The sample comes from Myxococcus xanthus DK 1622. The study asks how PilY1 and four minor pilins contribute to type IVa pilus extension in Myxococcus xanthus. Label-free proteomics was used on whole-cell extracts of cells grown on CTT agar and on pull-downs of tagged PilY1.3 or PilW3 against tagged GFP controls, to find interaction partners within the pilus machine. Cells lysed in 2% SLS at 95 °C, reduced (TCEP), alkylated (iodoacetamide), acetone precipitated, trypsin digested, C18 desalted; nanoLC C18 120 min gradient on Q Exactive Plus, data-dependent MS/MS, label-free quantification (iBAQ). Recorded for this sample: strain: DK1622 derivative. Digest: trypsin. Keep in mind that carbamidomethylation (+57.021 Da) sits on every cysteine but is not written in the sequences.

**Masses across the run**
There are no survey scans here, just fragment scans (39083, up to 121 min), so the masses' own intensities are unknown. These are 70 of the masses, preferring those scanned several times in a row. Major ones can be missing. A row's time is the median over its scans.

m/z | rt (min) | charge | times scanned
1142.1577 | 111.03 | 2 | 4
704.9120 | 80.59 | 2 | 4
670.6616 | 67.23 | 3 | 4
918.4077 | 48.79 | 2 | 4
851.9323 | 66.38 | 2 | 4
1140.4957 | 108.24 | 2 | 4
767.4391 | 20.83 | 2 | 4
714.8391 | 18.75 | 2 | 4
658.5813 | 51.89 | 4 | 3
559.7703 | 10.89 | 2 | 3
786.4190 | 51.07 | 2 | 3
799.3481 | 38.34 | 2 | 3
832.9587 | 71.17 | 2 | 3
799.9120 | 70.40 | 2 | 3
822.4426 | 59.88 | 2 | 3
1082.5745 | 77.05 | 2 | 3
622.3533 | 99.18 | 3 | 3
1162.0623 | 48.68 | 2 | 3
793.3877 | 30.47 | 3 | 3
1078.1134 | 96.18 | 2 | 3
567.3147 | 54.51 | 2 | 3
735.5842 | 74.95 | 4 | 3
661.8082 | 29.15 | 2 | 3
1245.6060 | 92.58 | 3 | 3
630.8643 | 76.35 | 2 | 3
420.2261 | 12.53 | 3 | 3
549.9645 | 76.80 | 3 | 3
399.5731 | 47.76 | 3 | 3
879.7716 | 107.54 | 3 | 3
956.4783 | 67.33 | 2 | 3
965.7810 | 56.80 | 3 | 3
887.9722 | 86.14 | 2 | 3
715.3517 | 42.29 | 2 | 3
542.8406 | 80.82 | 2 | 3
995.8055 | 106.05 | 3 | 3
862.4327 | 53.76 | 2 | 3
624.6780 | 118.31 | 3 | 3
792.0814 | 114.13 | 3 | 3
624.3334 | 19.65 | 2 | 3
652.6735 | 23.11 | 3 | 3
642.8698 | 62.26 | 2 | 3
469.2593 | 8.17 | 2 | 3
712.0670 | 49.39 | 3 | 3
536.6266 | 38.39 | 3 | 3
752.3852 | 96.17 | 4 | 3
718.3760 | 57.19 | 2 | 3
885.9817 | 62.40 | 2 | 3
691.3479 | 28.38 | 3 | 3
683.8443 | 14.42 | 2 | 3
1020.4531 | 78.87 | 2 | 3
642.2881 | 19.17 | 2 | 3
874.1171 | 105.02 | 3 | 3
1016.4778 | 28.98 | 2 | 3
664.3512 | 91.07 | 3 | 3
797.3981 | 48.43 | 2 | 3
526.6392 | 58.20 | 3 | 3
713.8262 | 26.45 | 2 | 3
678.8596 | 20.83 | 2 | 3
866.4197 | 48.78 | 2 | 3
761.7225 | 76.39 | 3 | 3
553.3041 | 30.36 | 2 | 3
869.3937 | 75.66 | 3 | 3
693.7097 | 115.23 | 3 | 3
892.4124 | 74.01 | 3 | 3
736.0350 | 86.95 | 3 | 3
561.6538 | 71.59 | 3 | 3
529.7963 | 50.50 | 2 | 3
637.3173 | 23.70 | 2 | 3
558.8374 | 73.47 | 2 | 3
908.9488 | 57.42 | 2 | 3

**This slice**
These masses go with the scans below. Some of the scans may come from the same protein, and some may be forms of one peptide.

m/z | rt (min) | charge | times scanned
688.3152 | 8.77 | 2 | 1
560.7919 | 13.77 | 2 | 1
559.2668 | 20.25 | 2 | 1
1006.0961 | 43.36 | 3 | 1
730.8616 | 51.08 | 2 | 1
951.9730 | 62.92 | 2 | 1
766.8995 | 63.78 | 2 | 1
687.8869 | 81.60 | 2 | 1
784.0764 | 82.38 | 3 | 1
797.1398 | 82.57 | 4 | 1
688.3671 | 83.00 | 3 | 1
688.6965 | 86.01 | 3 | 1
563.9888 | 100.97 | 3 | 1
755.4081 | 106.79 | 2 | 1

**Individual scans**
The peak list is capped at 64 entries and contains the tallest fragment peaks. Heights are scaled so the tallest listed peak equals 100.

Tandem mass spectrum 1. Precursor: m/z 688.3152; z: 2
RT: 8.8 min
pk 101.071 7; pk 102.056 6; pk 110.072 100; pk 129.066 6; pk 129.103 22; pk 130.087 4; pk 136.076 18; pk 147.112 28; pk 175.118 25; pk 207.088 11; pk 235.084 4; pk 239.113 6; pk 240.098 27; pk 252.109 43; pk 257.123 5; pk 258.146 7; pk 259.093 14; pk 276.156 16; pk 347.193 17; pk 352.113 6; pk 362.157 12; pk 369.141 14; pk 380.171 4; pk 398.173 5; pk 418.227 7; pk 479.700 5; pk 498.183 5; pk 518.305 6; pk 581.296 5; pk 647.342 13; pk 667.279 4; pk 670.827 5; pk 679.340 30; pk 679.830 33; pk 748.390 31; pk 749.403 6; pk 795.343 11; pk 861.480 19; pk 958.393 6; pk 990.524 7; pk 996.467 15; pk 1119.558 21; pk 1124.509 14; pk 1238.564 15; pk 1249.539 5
Rank 1: HNQSAEQYAAEK
Estimated confidence: very strong, 99%
Not ruled out: nothing close
Source protein: Uncharacterized protein (MXAN_3234, Q1D7E0)
Identified fragments: 101.071 [immonium Q], 102.056 [immonium E], 110.072 [immonium H], 129.103 [y1-H2O], 130.087 [y1-NH3], 136.076 [immonium Y], 147.112 [y1], 235.084 [b2-NH3], 252.109 [b2], 258.146 [y2-H2O], 276.156 [y2], 347.193 [y3], 362.157 [b3-H2O], 380.171 [b3], 398.173 [b7^2], 418.227 [y4], 479.700 [b8^2], 581.296 [y5], 667.279 [b6], 795.343 [b7], 958.393 [b8], 996.467 [y9], 1124.509 [y10], 1238.564 [y11]

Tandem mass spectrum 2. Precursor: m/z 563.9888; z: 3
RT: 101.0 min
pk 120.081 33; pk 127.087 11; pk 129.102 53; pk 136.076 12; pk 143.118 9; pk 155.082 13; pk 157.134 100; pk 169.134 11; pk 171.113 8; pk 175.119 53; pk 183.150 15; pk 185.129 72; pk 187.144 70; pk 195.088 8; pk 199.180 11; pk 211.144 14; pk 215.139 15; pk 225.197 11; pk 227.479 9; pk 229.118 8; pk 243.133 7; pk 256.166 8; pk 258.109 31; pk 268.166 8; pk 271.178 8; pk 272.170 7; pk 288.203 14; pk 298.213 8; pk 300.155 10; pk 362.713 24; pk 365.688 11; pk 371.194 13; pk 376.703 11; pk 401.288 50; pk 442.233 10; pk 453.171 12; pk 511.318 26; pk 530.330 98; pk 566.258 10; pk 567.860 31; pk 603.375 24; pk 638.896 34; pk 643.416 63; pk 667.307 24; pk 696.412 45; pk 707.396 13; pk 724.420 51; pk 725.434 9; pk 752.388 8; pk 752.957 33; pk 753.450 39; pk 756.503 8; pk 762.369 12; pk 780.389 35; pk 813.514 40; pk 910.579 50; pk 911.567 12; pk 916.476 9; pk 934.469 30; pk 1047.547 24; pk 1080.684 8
Rank 1: TLEEHGLPGLLELLR
Estimated confidence: very strong, 99%
Not ruled out: nothing close
Source protein: non-specific serine/threonine protein kinase (MXAN_0709, Q1DEE6)
Identified fragments: 175.119 [y1], 187.144 [a2], 215.139 [b2], 268.166 [GLP internal], 271.178 [y2-NH3], 288.203 [y2], 401.288 [y3], 453.171 [EEHG internal], 530.330 [y4], 643.416 [y5], 667.307 [b6], 756.503 [y6], 762.369 [b7-H2O], 780.389 [b7], 813.514 [y7], 910.579 [y8], 934.469 [b9], 1047.547 [b10], 1080.684 [y10]

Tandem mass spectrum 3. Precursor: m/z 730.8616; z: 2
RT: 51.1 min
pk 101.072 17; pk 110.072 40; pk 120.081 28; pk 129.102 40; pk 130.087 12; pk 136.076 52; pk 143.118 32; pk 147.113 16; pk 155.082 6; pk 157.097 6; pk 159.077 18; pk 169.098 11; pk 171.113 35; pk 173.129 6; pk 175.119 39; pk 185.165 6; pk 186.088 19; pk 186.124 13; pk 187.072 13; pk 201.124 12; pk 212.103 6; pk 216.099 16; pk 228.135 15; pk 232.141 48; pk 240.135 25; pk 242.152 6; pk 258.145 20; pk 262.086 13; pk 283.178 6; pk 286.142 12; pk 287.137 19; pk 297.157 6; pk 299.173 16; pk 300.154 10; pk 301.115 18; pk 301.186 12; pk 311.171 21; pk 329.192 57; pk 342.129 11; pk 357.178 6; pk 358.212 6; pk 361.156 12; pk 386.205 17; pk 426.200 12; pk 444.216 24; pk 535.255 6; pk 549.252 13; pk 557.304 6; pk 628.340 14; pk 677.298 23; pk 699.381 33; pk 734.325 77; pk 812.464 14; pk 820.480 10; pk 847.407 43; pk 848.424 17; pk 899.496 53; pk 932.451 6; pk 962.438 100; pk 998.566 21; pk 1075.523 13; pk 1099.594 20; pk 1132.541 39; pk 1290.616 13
Rank 1: VASAGIDLGGAMADGR
Estimated confidence: very strong, 99%
Not ruled out: nothing close
Source protein: non-specific serine/threonine protein kinase (MXAN_0709, Q1DEE6)
Identified fragments: 143.118 [a2], 159.077 [AS internal], 171.113 [b2], 175.119 [y1], 186.088 [GGA internal], 187.072 [AD internal], 216.099 [SAG internal], 228.135 [LGG internal], 232.141 [y2], 240.135 [b3-H2O], 242.152 [AGI internal], 258.145 [b3], 286.142 [GID internal], 287.137 [ASAG internal], 299.173 [LGGA internal], 311.171 [b4-H2O], 357.178 [AGID internal], 358.212 [a5], 386.205 [b5], 549.252 [y5], 677.298 [y7], 734.325 [y8], 847.407 [y9], 962.438 [y10], 1075.523 [y11], 1132.541 [y12], 1290.616 [y14]

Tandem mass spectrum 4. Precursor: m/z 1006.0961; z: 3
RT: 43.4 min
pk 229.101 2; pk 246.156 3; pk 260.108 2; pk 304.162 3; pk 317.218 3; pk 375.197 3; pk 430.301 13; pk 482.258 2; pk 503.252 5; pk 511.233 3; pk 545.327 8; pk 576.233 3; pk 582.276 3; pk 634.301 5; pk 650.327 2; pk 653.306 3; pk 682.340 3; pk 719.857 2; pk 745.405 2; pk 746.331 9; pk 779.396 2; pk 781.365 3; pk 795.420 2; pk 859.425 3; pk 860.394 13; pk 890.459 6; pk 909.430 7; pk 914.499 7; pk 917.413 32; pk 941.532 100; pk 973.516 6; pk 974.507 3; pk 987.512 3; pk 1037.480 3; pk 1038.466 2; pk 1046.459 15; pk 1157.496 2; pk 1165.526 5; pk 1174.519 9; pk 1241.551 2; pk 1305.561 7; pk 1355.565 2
Rank 1: MPPGGAAAQQQGAGMDDQMQEGPEMQEAR
Estimated confidence: very strong, 99%
Not ruled out: nothing close
Source protein: Uncharacterized protein (MXAN_3234, Q1D7E0)
Identified fragments: 229.101 [b2], 246.156 [y2], 260.108 [AGM internal], 375.197 [y3], 503.252 [y4], 511.233 [b6], 582.276 [b7], 634.301 [y5], 653.306 [b8], 781.365 [b9], 860.394 [y7], 909.430 [b10], 917.413 [y8], 1037.480 [b11], 1046.459 [y9], 1157.496 [y10-NH3], 1165.526 [b13], 1174.519 [y10], 1305.561 [y11]

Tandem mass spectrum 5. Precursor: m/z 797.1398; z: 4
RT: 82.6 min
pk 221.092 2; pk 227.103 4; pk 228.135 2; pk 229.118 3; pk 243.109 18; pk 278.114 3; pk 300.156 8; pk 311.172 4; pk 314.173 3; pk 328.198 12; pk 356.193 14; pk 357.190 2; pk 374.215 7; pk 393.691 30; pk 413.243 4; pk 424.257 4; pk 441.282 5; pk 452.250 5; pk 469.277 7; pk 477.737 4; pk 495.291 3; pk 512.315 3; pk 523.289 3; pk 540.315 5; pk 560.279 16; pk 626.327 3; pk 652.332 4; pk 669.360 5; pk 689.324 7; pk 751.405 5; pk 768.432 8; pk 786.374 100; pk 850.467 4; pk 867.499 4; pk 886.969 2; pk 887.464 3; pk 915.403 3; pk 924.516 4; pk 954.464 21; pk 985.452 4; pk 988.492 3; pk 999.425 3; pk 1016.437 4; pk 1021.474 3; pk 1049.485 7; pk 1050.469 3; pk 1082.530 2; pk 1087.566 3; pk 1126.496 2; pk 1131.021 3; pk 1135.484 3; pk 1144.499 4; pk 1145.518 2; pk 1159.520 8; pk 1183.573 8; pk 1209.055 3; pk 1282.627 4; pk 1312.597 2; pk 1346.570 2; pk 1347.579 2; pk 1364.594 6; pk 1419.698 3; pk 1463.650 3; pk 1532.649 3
Rank 1: no confident match

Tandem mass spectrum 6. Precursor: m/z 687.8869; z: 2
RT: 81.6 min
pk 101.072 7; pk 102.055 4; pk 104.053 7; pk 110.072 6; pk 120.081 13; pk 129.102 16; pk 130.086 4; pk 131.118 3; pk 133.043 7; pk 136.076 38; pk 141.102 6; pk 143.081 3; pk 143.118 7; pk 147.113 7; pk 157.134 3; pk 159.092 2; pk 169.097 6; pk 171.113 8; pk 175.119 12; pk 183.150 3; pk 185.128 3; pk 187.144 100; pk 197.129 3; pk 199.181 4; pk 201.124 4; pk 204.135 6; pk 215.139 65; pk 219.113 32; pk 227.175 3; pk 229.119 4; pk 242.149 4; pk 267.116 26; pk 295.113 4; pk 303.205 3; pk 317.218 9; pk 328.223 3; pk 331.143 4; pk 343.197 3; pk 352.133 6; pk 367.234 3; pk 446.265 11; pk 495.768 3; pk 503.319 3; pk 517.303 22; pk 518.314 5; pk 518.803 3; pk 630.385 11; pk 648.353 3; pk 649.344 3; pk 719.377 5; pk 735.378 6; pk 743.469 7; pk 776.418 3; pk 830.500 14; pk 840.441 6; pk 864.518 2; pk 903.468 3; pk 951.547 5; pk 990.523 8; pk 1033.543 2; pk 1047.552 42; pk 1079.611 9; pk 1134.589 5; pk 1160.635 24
Rank 1: TLLGCSLLAEGLK
Estimated confidence: very strong, 99%
Not ruled out: nothing close
Source protein: non-specific serine/threonine protein kinase (MXAN_0709, Q1DEE6)
Identified fragments: 102.055 [immonium E], 129.102 [y1-H2O], 130.086 [y1-NH3], 133.043 [immonium C(cam)], 143.118 [LG-CO internal], 147.113 [y1], 157.134 [LA-CO internal], 171.113 [LG internal], 185.128 [LA internal], 187.144 [a2], 197.129 [b2-H2O], 199.181 [LL-CO internal], 201.124 [SL internal], 215.139 [b2], 227.175 [LL internal], 317.218 [y3], 328.223 [b3], 331.143 [LGC internal], 367.234 [b4-H2O], 446.265 [y4], 495.768 [y9^2], 517.303 [y5], 630.385 [y6], 743.469 [y7], 830.500 [y8], 990.523 [y9], 1047.552 [y10], 1160.635 [y11]

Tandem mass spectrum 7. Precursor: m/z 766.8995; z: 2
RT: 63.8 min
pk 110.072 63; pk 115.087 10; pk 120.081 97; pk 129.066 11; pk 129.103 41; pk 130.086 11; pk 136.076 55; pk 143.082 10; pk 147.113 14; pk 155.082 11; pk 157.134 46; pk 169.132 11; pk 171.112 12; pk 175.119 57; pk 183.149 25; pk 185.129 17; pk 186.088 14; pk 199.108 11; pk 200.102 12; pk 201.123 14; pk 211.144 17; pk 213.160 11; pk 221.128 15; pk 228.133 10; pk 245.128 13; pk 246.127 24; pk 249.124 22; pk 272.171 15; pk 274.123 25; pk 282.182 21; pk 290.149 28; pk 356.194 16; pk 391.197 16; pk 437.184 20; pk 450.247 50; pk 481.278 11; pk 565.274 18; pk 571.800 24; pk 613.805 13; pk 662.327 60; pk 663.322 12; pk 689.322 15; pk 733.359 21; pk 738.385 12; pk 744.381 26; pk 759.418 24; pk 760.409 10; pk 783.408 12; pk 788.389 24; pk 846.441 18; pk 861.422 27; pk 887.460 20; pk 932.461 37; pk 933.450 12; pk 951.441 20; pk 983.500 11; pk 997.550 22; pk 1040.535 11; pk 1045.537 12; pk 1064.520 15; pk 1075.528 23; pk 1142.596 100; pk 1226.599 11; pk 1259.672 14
Rank 1: CLYVTLLAESHAR
Estimated confidence: strong, 90%
Not ruled out: nothing close
Source protein: non-specific serine/threonine protein kinase (MXAN_0709, Q1DEE6)
Identified fragments: 110.072 [immonium H], 136.076 [immonium Y], 175.119 [y1], 246.127 [a2], 274.123 [b2], 437.184 [b3], 783.408 [y7], 997.550 [y9], 1045.537 [b9-H2O], 1259.672 [y11]

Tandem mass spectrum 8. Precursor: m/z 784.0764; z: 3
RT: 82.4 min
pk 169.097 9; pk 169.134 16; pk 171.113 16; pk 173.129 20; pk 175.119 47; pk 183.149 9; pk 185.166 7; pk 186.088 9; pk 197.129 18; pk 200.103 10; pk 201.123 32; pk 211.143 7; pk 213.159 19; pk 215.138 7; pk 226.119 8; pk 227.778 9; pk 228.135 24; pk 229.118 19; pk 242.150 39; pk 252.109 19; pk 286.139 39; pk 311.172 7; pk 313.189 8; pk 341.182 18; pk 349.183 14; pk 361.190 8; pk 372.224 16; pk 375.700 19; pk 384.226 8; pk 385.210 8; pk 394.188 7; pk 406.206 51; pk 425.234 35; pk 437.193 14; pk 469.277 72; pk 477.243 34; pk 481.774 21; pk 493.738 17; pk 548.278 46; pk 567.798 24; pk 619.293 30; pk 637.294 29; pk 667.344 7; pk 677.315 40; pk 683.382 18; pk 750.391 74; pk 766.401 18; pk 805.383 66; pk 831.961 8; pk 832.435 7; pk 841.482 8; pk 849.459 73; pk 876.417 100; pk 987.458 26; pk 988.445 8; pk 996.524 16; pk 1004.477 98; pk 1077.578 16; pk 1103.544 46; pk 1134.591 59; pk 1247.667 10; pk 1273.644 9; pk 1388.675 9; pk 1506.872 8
Rank 1: NHNASILVLDGLVQAQEAAGSSR
Estimated confidence: very strong, 99%
Not ruled out: nothing close
Source protein: non-specific serine/threonine protein kinase (MXAN_0709, Q1DEE6)
Identified fragments: 171.113 [GL internal], 173.129 [SI-CO internal], 175.119 [y1], 185.166 [LV-CO internal], 186.088 [NA internal], 200.103 [QA internal], 201.123 [SI internal], 213.159 [LV internal], 228.135 [VQ internal], 229.118 [LD internal], 252.109 [b2], 286.139 [LDG internal], 349.183 [y3], 375.700 [b7^2], 385.210 [VLDG internal], 394.188 [y8-H2O^2], 406.206 [y4], 425.234 [b8^2], 437.193 [b4], 477.243 [y5], 481.774 [b9^2], 493.738 [y10-H2O^2], 548.278 [y6], 567.798 [b11^2], 619.293 [b6-H2O], 677.315 [y7], 750.391 [b7], 805.383 [y8], 832.435 [b8-NH3], 849.459 [b8], 876.417 [y9], 987.458 [y10-NH3], 1004.477 [y10], 1077.578 [b10], 1103.544 [y11], 1134.591 [b11], 1247.667 [b12], 1273.644 [y13], 1388.675 [y14]

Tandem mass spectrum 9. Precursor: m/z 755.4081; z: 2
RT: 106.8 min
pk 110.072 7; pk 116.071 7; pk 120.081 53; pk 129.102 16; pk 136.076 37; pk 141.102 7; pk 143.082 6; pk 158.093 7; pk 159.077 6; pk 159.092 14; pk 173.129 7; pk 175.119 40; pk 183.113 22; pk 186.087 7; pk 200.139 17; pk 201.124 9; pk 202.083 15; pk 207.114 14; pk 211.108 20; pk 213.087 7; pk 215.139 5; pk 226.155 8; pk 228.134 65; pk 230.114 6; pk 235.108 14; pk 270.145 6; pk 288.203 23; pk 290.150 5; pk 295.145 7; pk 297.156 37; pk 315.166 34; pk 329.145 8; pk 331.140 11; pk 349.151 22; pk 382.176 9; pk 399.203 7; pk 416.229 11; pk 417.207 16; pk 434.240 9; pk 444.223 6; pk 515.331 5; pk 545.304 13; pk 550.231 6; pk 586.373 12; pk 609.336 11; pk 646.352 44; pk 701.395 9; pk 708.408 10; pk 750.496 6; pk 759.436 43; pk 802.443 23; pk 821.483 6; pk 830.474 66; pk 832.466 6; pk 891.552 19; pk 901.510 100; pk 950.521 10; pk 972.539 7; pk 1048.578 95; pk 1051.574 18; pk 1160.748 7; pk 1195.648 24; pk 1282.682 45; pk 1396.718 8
Rank 1: INSFFAALTQELR
Estimated confidence: very strong, 99%
Not ruled out: nothing close
Source protein: non-specific serine/threonine protein kinase (MXAN_0709, Q1DEE6)
Identified fragments: 120.081 [immonium F], 143.082 [AA internal], 158.093 [y1-NH3], 175.119 [y1], 200.139 [a2], 202.083 [NS internal], 207.114 [SF-CO internal], 211.108 [b2-NH3], 215.139 [LT internal], 228.134 [b2], 230.114 [TQ internal], 235.108 [SF internal], 288.203 [y2], 290.150 [FAA internal], 295.145 [FF internal], 297.156 [b3-H2O], 315.166 [b3], 331.140 [NSF-H2O internal], 349.151 [NSF internal], 382.176 [SFF internal], 444.223 [b4-H2O], 545.304 [y4], 646.352 [y5], 759.436 [y6], 830.474 [y7], 901.510 [y8], 1048.578 [y9], 1195.648 [y10], 1282.682 [y11], 1396.718 [y12]

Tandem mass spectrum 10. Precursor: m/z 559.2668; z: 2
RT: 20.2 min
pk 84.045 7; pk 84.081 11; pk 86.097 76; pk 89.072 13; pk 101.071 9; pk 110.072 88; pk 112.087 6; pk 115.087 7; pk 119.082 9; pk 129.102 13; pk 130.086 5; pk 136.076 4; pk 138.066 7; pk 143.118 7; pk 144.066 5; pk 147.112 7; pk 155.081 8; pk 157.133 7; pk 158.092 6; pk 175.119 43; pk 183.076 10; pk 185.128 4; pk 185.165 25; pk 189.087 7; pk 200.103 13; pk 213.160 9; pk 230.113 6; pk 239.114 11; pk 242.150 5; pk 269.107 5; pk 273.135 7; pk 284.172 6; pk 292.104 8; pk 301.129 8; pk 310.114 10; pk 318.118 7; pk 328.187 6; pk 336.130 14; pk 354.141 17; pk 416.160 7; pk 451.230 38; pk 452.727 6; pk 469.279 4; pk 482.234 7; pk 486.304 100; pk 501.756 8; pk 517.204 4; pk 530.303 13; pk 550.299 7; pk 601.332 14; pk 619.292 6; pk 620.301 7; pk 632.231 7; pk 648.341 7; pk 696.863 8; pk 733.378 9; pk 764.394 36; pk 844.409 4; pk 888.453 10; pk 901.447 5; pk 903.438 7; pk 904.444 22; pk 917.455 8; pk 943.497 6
Rank 1: DTHYDPTLR
Estimated confidence: very strong, 99%
Not ruled out: nothing close
Source protein: non-specific serine/threonine protein kinase (MXAN_0709, Q1DEE6)
Identified fragments: 86.097 [immonium L/I], 110.072 [immonium H], 112.087 [immonium R-NH3], 136.076 [immonium Y], 158.092 [y1-NH3], 175.119 [y1], 189.087 [a2], 239.114 [TH internal], 273.135 [HY-CO internal], 301.129 [HY internal], 336.130 [b3-H2O], 354.141 [b3], 416.160 [HYD internal], 451.230 [y7^2], 469.279 [y4-NH3], 486.304 [y4], 501.756 [y8^2], 517.204 [b4], 601.332 [y5], 632.231 [b5], 764.394 [y6], 901.447 [y7]

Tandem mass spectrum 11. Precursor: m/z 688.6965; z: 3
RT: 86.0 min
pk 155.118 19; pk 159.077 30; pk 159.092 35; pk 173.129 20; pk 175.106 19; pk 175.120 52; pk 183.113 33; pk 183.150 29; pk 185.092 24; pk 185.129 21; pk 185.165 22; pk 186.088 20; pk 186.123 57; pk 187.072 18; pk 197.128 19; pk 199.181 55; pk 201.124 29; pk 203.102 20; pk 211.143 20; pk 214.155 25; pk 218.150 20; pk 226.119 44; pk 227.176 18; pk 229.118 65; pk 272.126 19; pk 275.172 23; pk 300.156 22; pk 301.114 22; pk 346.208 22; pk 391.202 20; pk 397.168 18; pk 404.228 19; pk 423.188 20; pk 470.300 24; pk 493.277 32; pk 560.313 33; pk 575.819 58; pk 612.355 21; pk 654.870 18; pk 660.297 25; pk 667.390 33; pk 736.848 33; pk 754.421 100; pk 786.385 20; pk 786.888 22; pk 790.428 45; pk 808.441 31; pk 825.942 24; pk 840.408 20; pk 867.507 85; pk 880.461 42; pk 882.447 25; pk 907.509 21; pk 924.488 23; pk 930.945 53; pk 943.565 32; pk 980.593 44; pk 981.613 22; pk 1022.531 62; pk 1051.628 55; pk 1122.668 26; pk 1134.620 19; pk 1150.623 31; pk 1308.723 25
Rank 1: LN[+0.9840]ANAGDVDAAALLSHELIR
Estimated confidence: very strong, 98%
Not ruled out: nothing close
Source protein: Uncharacterized protein (MXAN_3234, Q1D7E0)
Identified fragments: 175.120 [y1], 201.124 [a2], 229.118 [b2], 272.126 [GDV internal], 300.156 [b3], 301.114 [N[+0.9840]AN internal], 397.168 [b4-NH3], 493.277 [HELI internal], 654.870 [y12^2], 667.390 [y5], 754.421 [y6], 790.428 [y15^2], 825.942 [y16^2], 867.507 [y7], 980.593 [y8], 1051.628 [y9], 1122.668 [y10], 1308.723 [y12]

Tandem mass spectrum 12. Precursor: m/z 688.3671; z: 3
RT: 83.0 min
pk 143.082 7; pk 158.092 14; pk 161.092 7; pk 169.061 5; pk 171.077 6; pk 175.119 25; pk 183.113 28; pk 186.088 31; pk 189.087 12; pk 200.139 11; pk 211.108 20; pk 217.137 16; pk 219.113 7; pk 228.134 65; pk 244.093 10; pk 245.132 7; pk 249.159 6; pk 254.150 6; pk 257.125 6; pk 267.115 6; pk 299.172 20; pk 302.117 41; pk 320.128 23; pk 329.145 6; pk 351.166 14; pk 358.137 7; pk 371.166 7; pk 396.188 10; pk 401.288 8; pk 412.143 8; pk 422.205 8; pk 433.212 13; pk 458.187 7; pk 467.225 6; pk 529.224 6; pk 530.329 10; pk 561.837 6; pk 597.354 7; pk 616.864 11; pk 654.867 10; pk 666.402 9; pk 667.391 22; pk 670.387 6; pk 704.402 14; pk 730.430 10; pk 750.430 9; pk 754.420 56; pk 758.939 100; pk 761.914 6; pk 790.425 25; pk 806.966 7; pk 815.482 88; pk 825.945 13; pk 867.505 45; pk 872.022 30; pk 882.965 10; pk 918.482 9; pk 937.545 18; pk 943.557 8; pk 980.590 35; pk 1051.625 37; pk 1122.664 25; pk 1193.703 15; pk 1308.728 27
Relative to scan 11, the neutral mass is about 0.99 Da lighter. The peaks in common include that scan's y7, y8, y9, y10, y12, y12^2, y15^2 and y16^2. Moved by the same mass: scan 11's b2 to 228.134, b3 to 299.172.
Rank 1: LNANAGDVDAAALLSHELIR
Estimated confidence: very strong, 99%
Not ruled out: nothing close
Source protein: Uncharacterized protein (MXAN_3234, Q1D7E0)
Identified fragments: 143.082 [AA internal], 158.092 [y1-NH3], 175.119 [y1], 186.088 [NA internal], 200.139 [a2], 211.108 [b2-NH3], 228.134 [b2], 244.093 [AGD internal], 257.125 [ANA internal], 299.172 [b3], 329.145 [DAAA internal], 358.137 [NAGD internal], 371.166 [NANA internal], 396.188 [b4-NH3], 401.288 [y3], 467.225 [b5-NH3], 530.329 [y4], 561.837 [y10^2], 597.354 [y11^2], 654.867 [y12^2], 667.391 [y5], 704.402 [y13^2], 754.420 [y6], 761.914 [y14^2], 790.425 [y15^2], 825.945 [y16^2], 867.505 [y7], 882.965 [y17^2], 918.482 [y18^2], 980.590 [y8], 1051.625 [y9], 1122.664 [y10], 1193.703 [y11], 1308.728 [y12]

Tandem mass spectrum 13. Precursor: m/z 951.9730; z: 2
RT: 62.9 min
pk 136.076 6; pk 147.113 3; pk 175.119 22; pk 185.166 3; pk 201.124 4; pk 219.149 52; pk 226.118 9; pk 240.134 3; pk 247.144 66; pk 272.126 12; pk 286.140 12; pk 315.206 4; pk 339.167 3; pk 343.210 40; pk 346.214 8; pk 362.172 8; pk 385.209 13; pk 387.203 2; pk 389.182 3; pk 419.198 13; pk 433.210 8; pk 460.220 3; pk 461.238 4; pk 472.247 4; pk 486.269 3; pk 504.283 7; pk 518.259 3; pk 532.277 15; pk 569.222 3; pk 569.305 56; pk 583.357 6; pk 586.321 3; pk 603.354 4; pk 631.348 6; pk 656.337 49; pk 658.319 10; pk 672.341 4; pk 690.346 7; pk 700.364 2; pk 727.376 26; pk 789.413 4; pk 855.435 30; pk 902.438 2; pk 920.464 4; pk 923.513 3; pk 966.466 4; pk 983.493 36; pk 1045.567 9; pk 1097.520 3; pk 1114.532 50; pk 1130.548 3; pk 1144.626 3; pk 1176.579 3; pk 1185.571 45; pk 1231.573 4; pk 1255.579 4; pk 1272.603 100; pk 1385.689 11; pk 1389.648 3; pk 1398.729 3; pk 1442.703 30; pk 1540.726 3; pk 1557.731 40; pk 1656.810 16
Rank 1: VFVDGLSAMQQASPEPAR
Estimated confidence: very strong, 99%
Not ruled out: nothing close
Source protein: non-specific serine/threonine protein kinase (MXAN_0709, Q1DEE6)
Identified fragments: 175.119 [y1], 201.124 [LS internal], 219.149 [a2], 247.144 [b2], 272.126 [VDG internal], 286.140 [DGL internal], 343.210 [y3], 346.214 [b3], 362.172 [FVD internal], 385.209 [VDGL internal], 461.238 [b4], 472.247 [y4], 518.259 [b5], 569.305 [y5], 603.354 [a6], 631.348 [b6], 656.337 [y6], 700.364 [b7-H2O], 727.376 [y7], 789.413 [b8], 855.435 [y8], 902.438 [y17^2], 920.464 [b9], 966.466 [y9-NH3], 983.493 [y9], 1097.520 [y10-NH3], 1114.532 [y10], 1176.579 [b11], 1185.571 [y11], 1255.579 [y12-NH3], 1272.603 [y12], 1385.689 [y13], 1442.703 [y14], 1540.726 [y15-NH3], 1557.731 [y15], 1656.810 [y16]

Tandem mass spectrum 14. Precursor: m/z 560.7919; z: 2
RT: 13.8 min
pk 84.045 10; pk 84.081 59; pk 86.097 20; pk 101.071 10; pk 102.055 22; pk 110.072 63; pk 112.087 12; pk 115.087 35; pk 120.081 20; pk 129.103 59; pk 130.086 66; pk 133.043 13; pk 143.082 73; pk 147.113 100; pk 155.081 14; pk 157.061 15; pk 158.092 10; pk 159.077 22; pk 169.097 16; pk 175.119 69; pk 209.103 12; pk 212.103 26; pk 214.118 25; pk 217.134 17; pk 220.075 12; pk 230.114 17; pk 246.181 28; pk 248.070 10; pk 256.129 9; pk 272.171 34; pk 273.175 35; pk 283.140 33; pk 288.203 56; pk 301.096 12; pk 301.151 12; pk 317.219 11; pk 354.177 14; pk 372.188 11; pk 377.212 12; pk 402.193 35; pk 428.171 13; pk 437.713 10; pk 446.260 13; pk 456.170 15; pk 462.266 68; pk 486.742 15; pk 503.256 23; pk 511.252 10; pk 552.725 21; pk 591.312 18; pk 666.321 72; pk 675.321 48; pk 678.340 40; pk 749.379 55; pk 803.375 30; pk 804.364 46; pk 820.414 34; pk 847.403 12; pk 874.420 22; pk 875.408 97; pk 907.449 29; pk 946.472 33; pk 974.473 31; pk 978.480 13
Rank 1: RQQFDEAVK
Estimated confidence: very strong, 99%
Not ruled out: nothing close
Source protein: Uncharacterized protein (MXAN_3234, Q1D7E0)
Identified fragments: 84.045 [immonium E-H2O], 84.081 [immonium K-NH3], 101.071 [immonium Q], 102.055 [immonium E], 112.087 [immonium R-NH3], 120.081 [immonium F], 129.103 [y1-H2O], 130.086 [y1-NH3], 147.113 [y1], 246.181 [y2], 317.219 [y3], 446.260 [y4], 675.321 [b5], 804.364 [b6], 847.403 [a7], 875.408 [b7], 946.472 [y8-H2O], 974.473 [b8]

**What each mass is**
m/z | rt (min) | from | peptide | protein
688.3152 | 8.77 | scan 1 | HNQSAEQYAAEK | Uncharacterized protein (Q1D7E0)
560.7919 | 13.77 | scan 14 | RQQFDEAVK | Uncharacterized protein (Q1D7E0)
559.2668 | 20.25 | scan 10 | DTHYDPTLR | non-specific serine/threonine protein kinase (Q1DEE6)
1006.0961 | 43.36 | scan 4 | MPPGGAAAQQQGAGMDDQMQEGPEMQEAR | Uncharacterized protein (Q1D7E0)
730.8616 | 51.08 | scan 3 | VASAGIDLGGAMADGR | non-specific serine/threonine protein kinase (Q1DEE6)
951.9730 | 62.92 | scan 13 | VFVDGLSAMQQASPEPAR | non-specific serine/threonine protein kinase (Q1DEE6)
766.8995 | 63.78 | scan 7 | CLYVTLLAESHAR | non-specific serine/threonine protein kinase (Q1DEE6)
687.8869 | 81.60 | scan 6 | TLLGCSLLAEGLK | non-specific serine/threonine protein kinase (Q1DEE6)
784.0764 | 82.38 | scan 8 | NHNASILVLDGLVQAQEAAGSSR | non-specific serine/threonine protein kinase (Q1DEE6)
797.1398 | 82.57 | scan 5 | unknown | -
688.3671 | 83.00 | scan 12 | LNANAGDVDAAALLSHELIR | Uncharacterized protein (Q1D7E0)
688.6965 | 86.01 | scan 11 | LN[+0.9840]ANAGDVDAAALLSHELIR | Uncharacterized protein (Q1D7E0)
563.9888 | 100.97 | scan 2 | TLEEHGLPGLLELLR | non-specific serine/threonine protein kinase (Q1DEE6)
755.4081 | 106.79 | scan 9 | INSFFAALTQELR | non-specific serine/threonine protein kinase (Q1DEE6)

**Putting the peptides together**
- Scans 1, 4, 11, 12 and 14: 4 peptides of Uncharacterized protein (MXAN_3234, Q1D7E0). These scans cover residues 67-78, 161-189 and 192-220 of its 322 residues.
- Scans 2, 3, 6, 7, 8, 9, 10 and 13: 8 peptides of non-specific serine/threonine protein kinase (MXAN_0709, Q1DEE6). These scans cover residues 63-75, 103-117, 122-144, 280-292, 313-328, 360-390 and 448-456 of its 491 residues.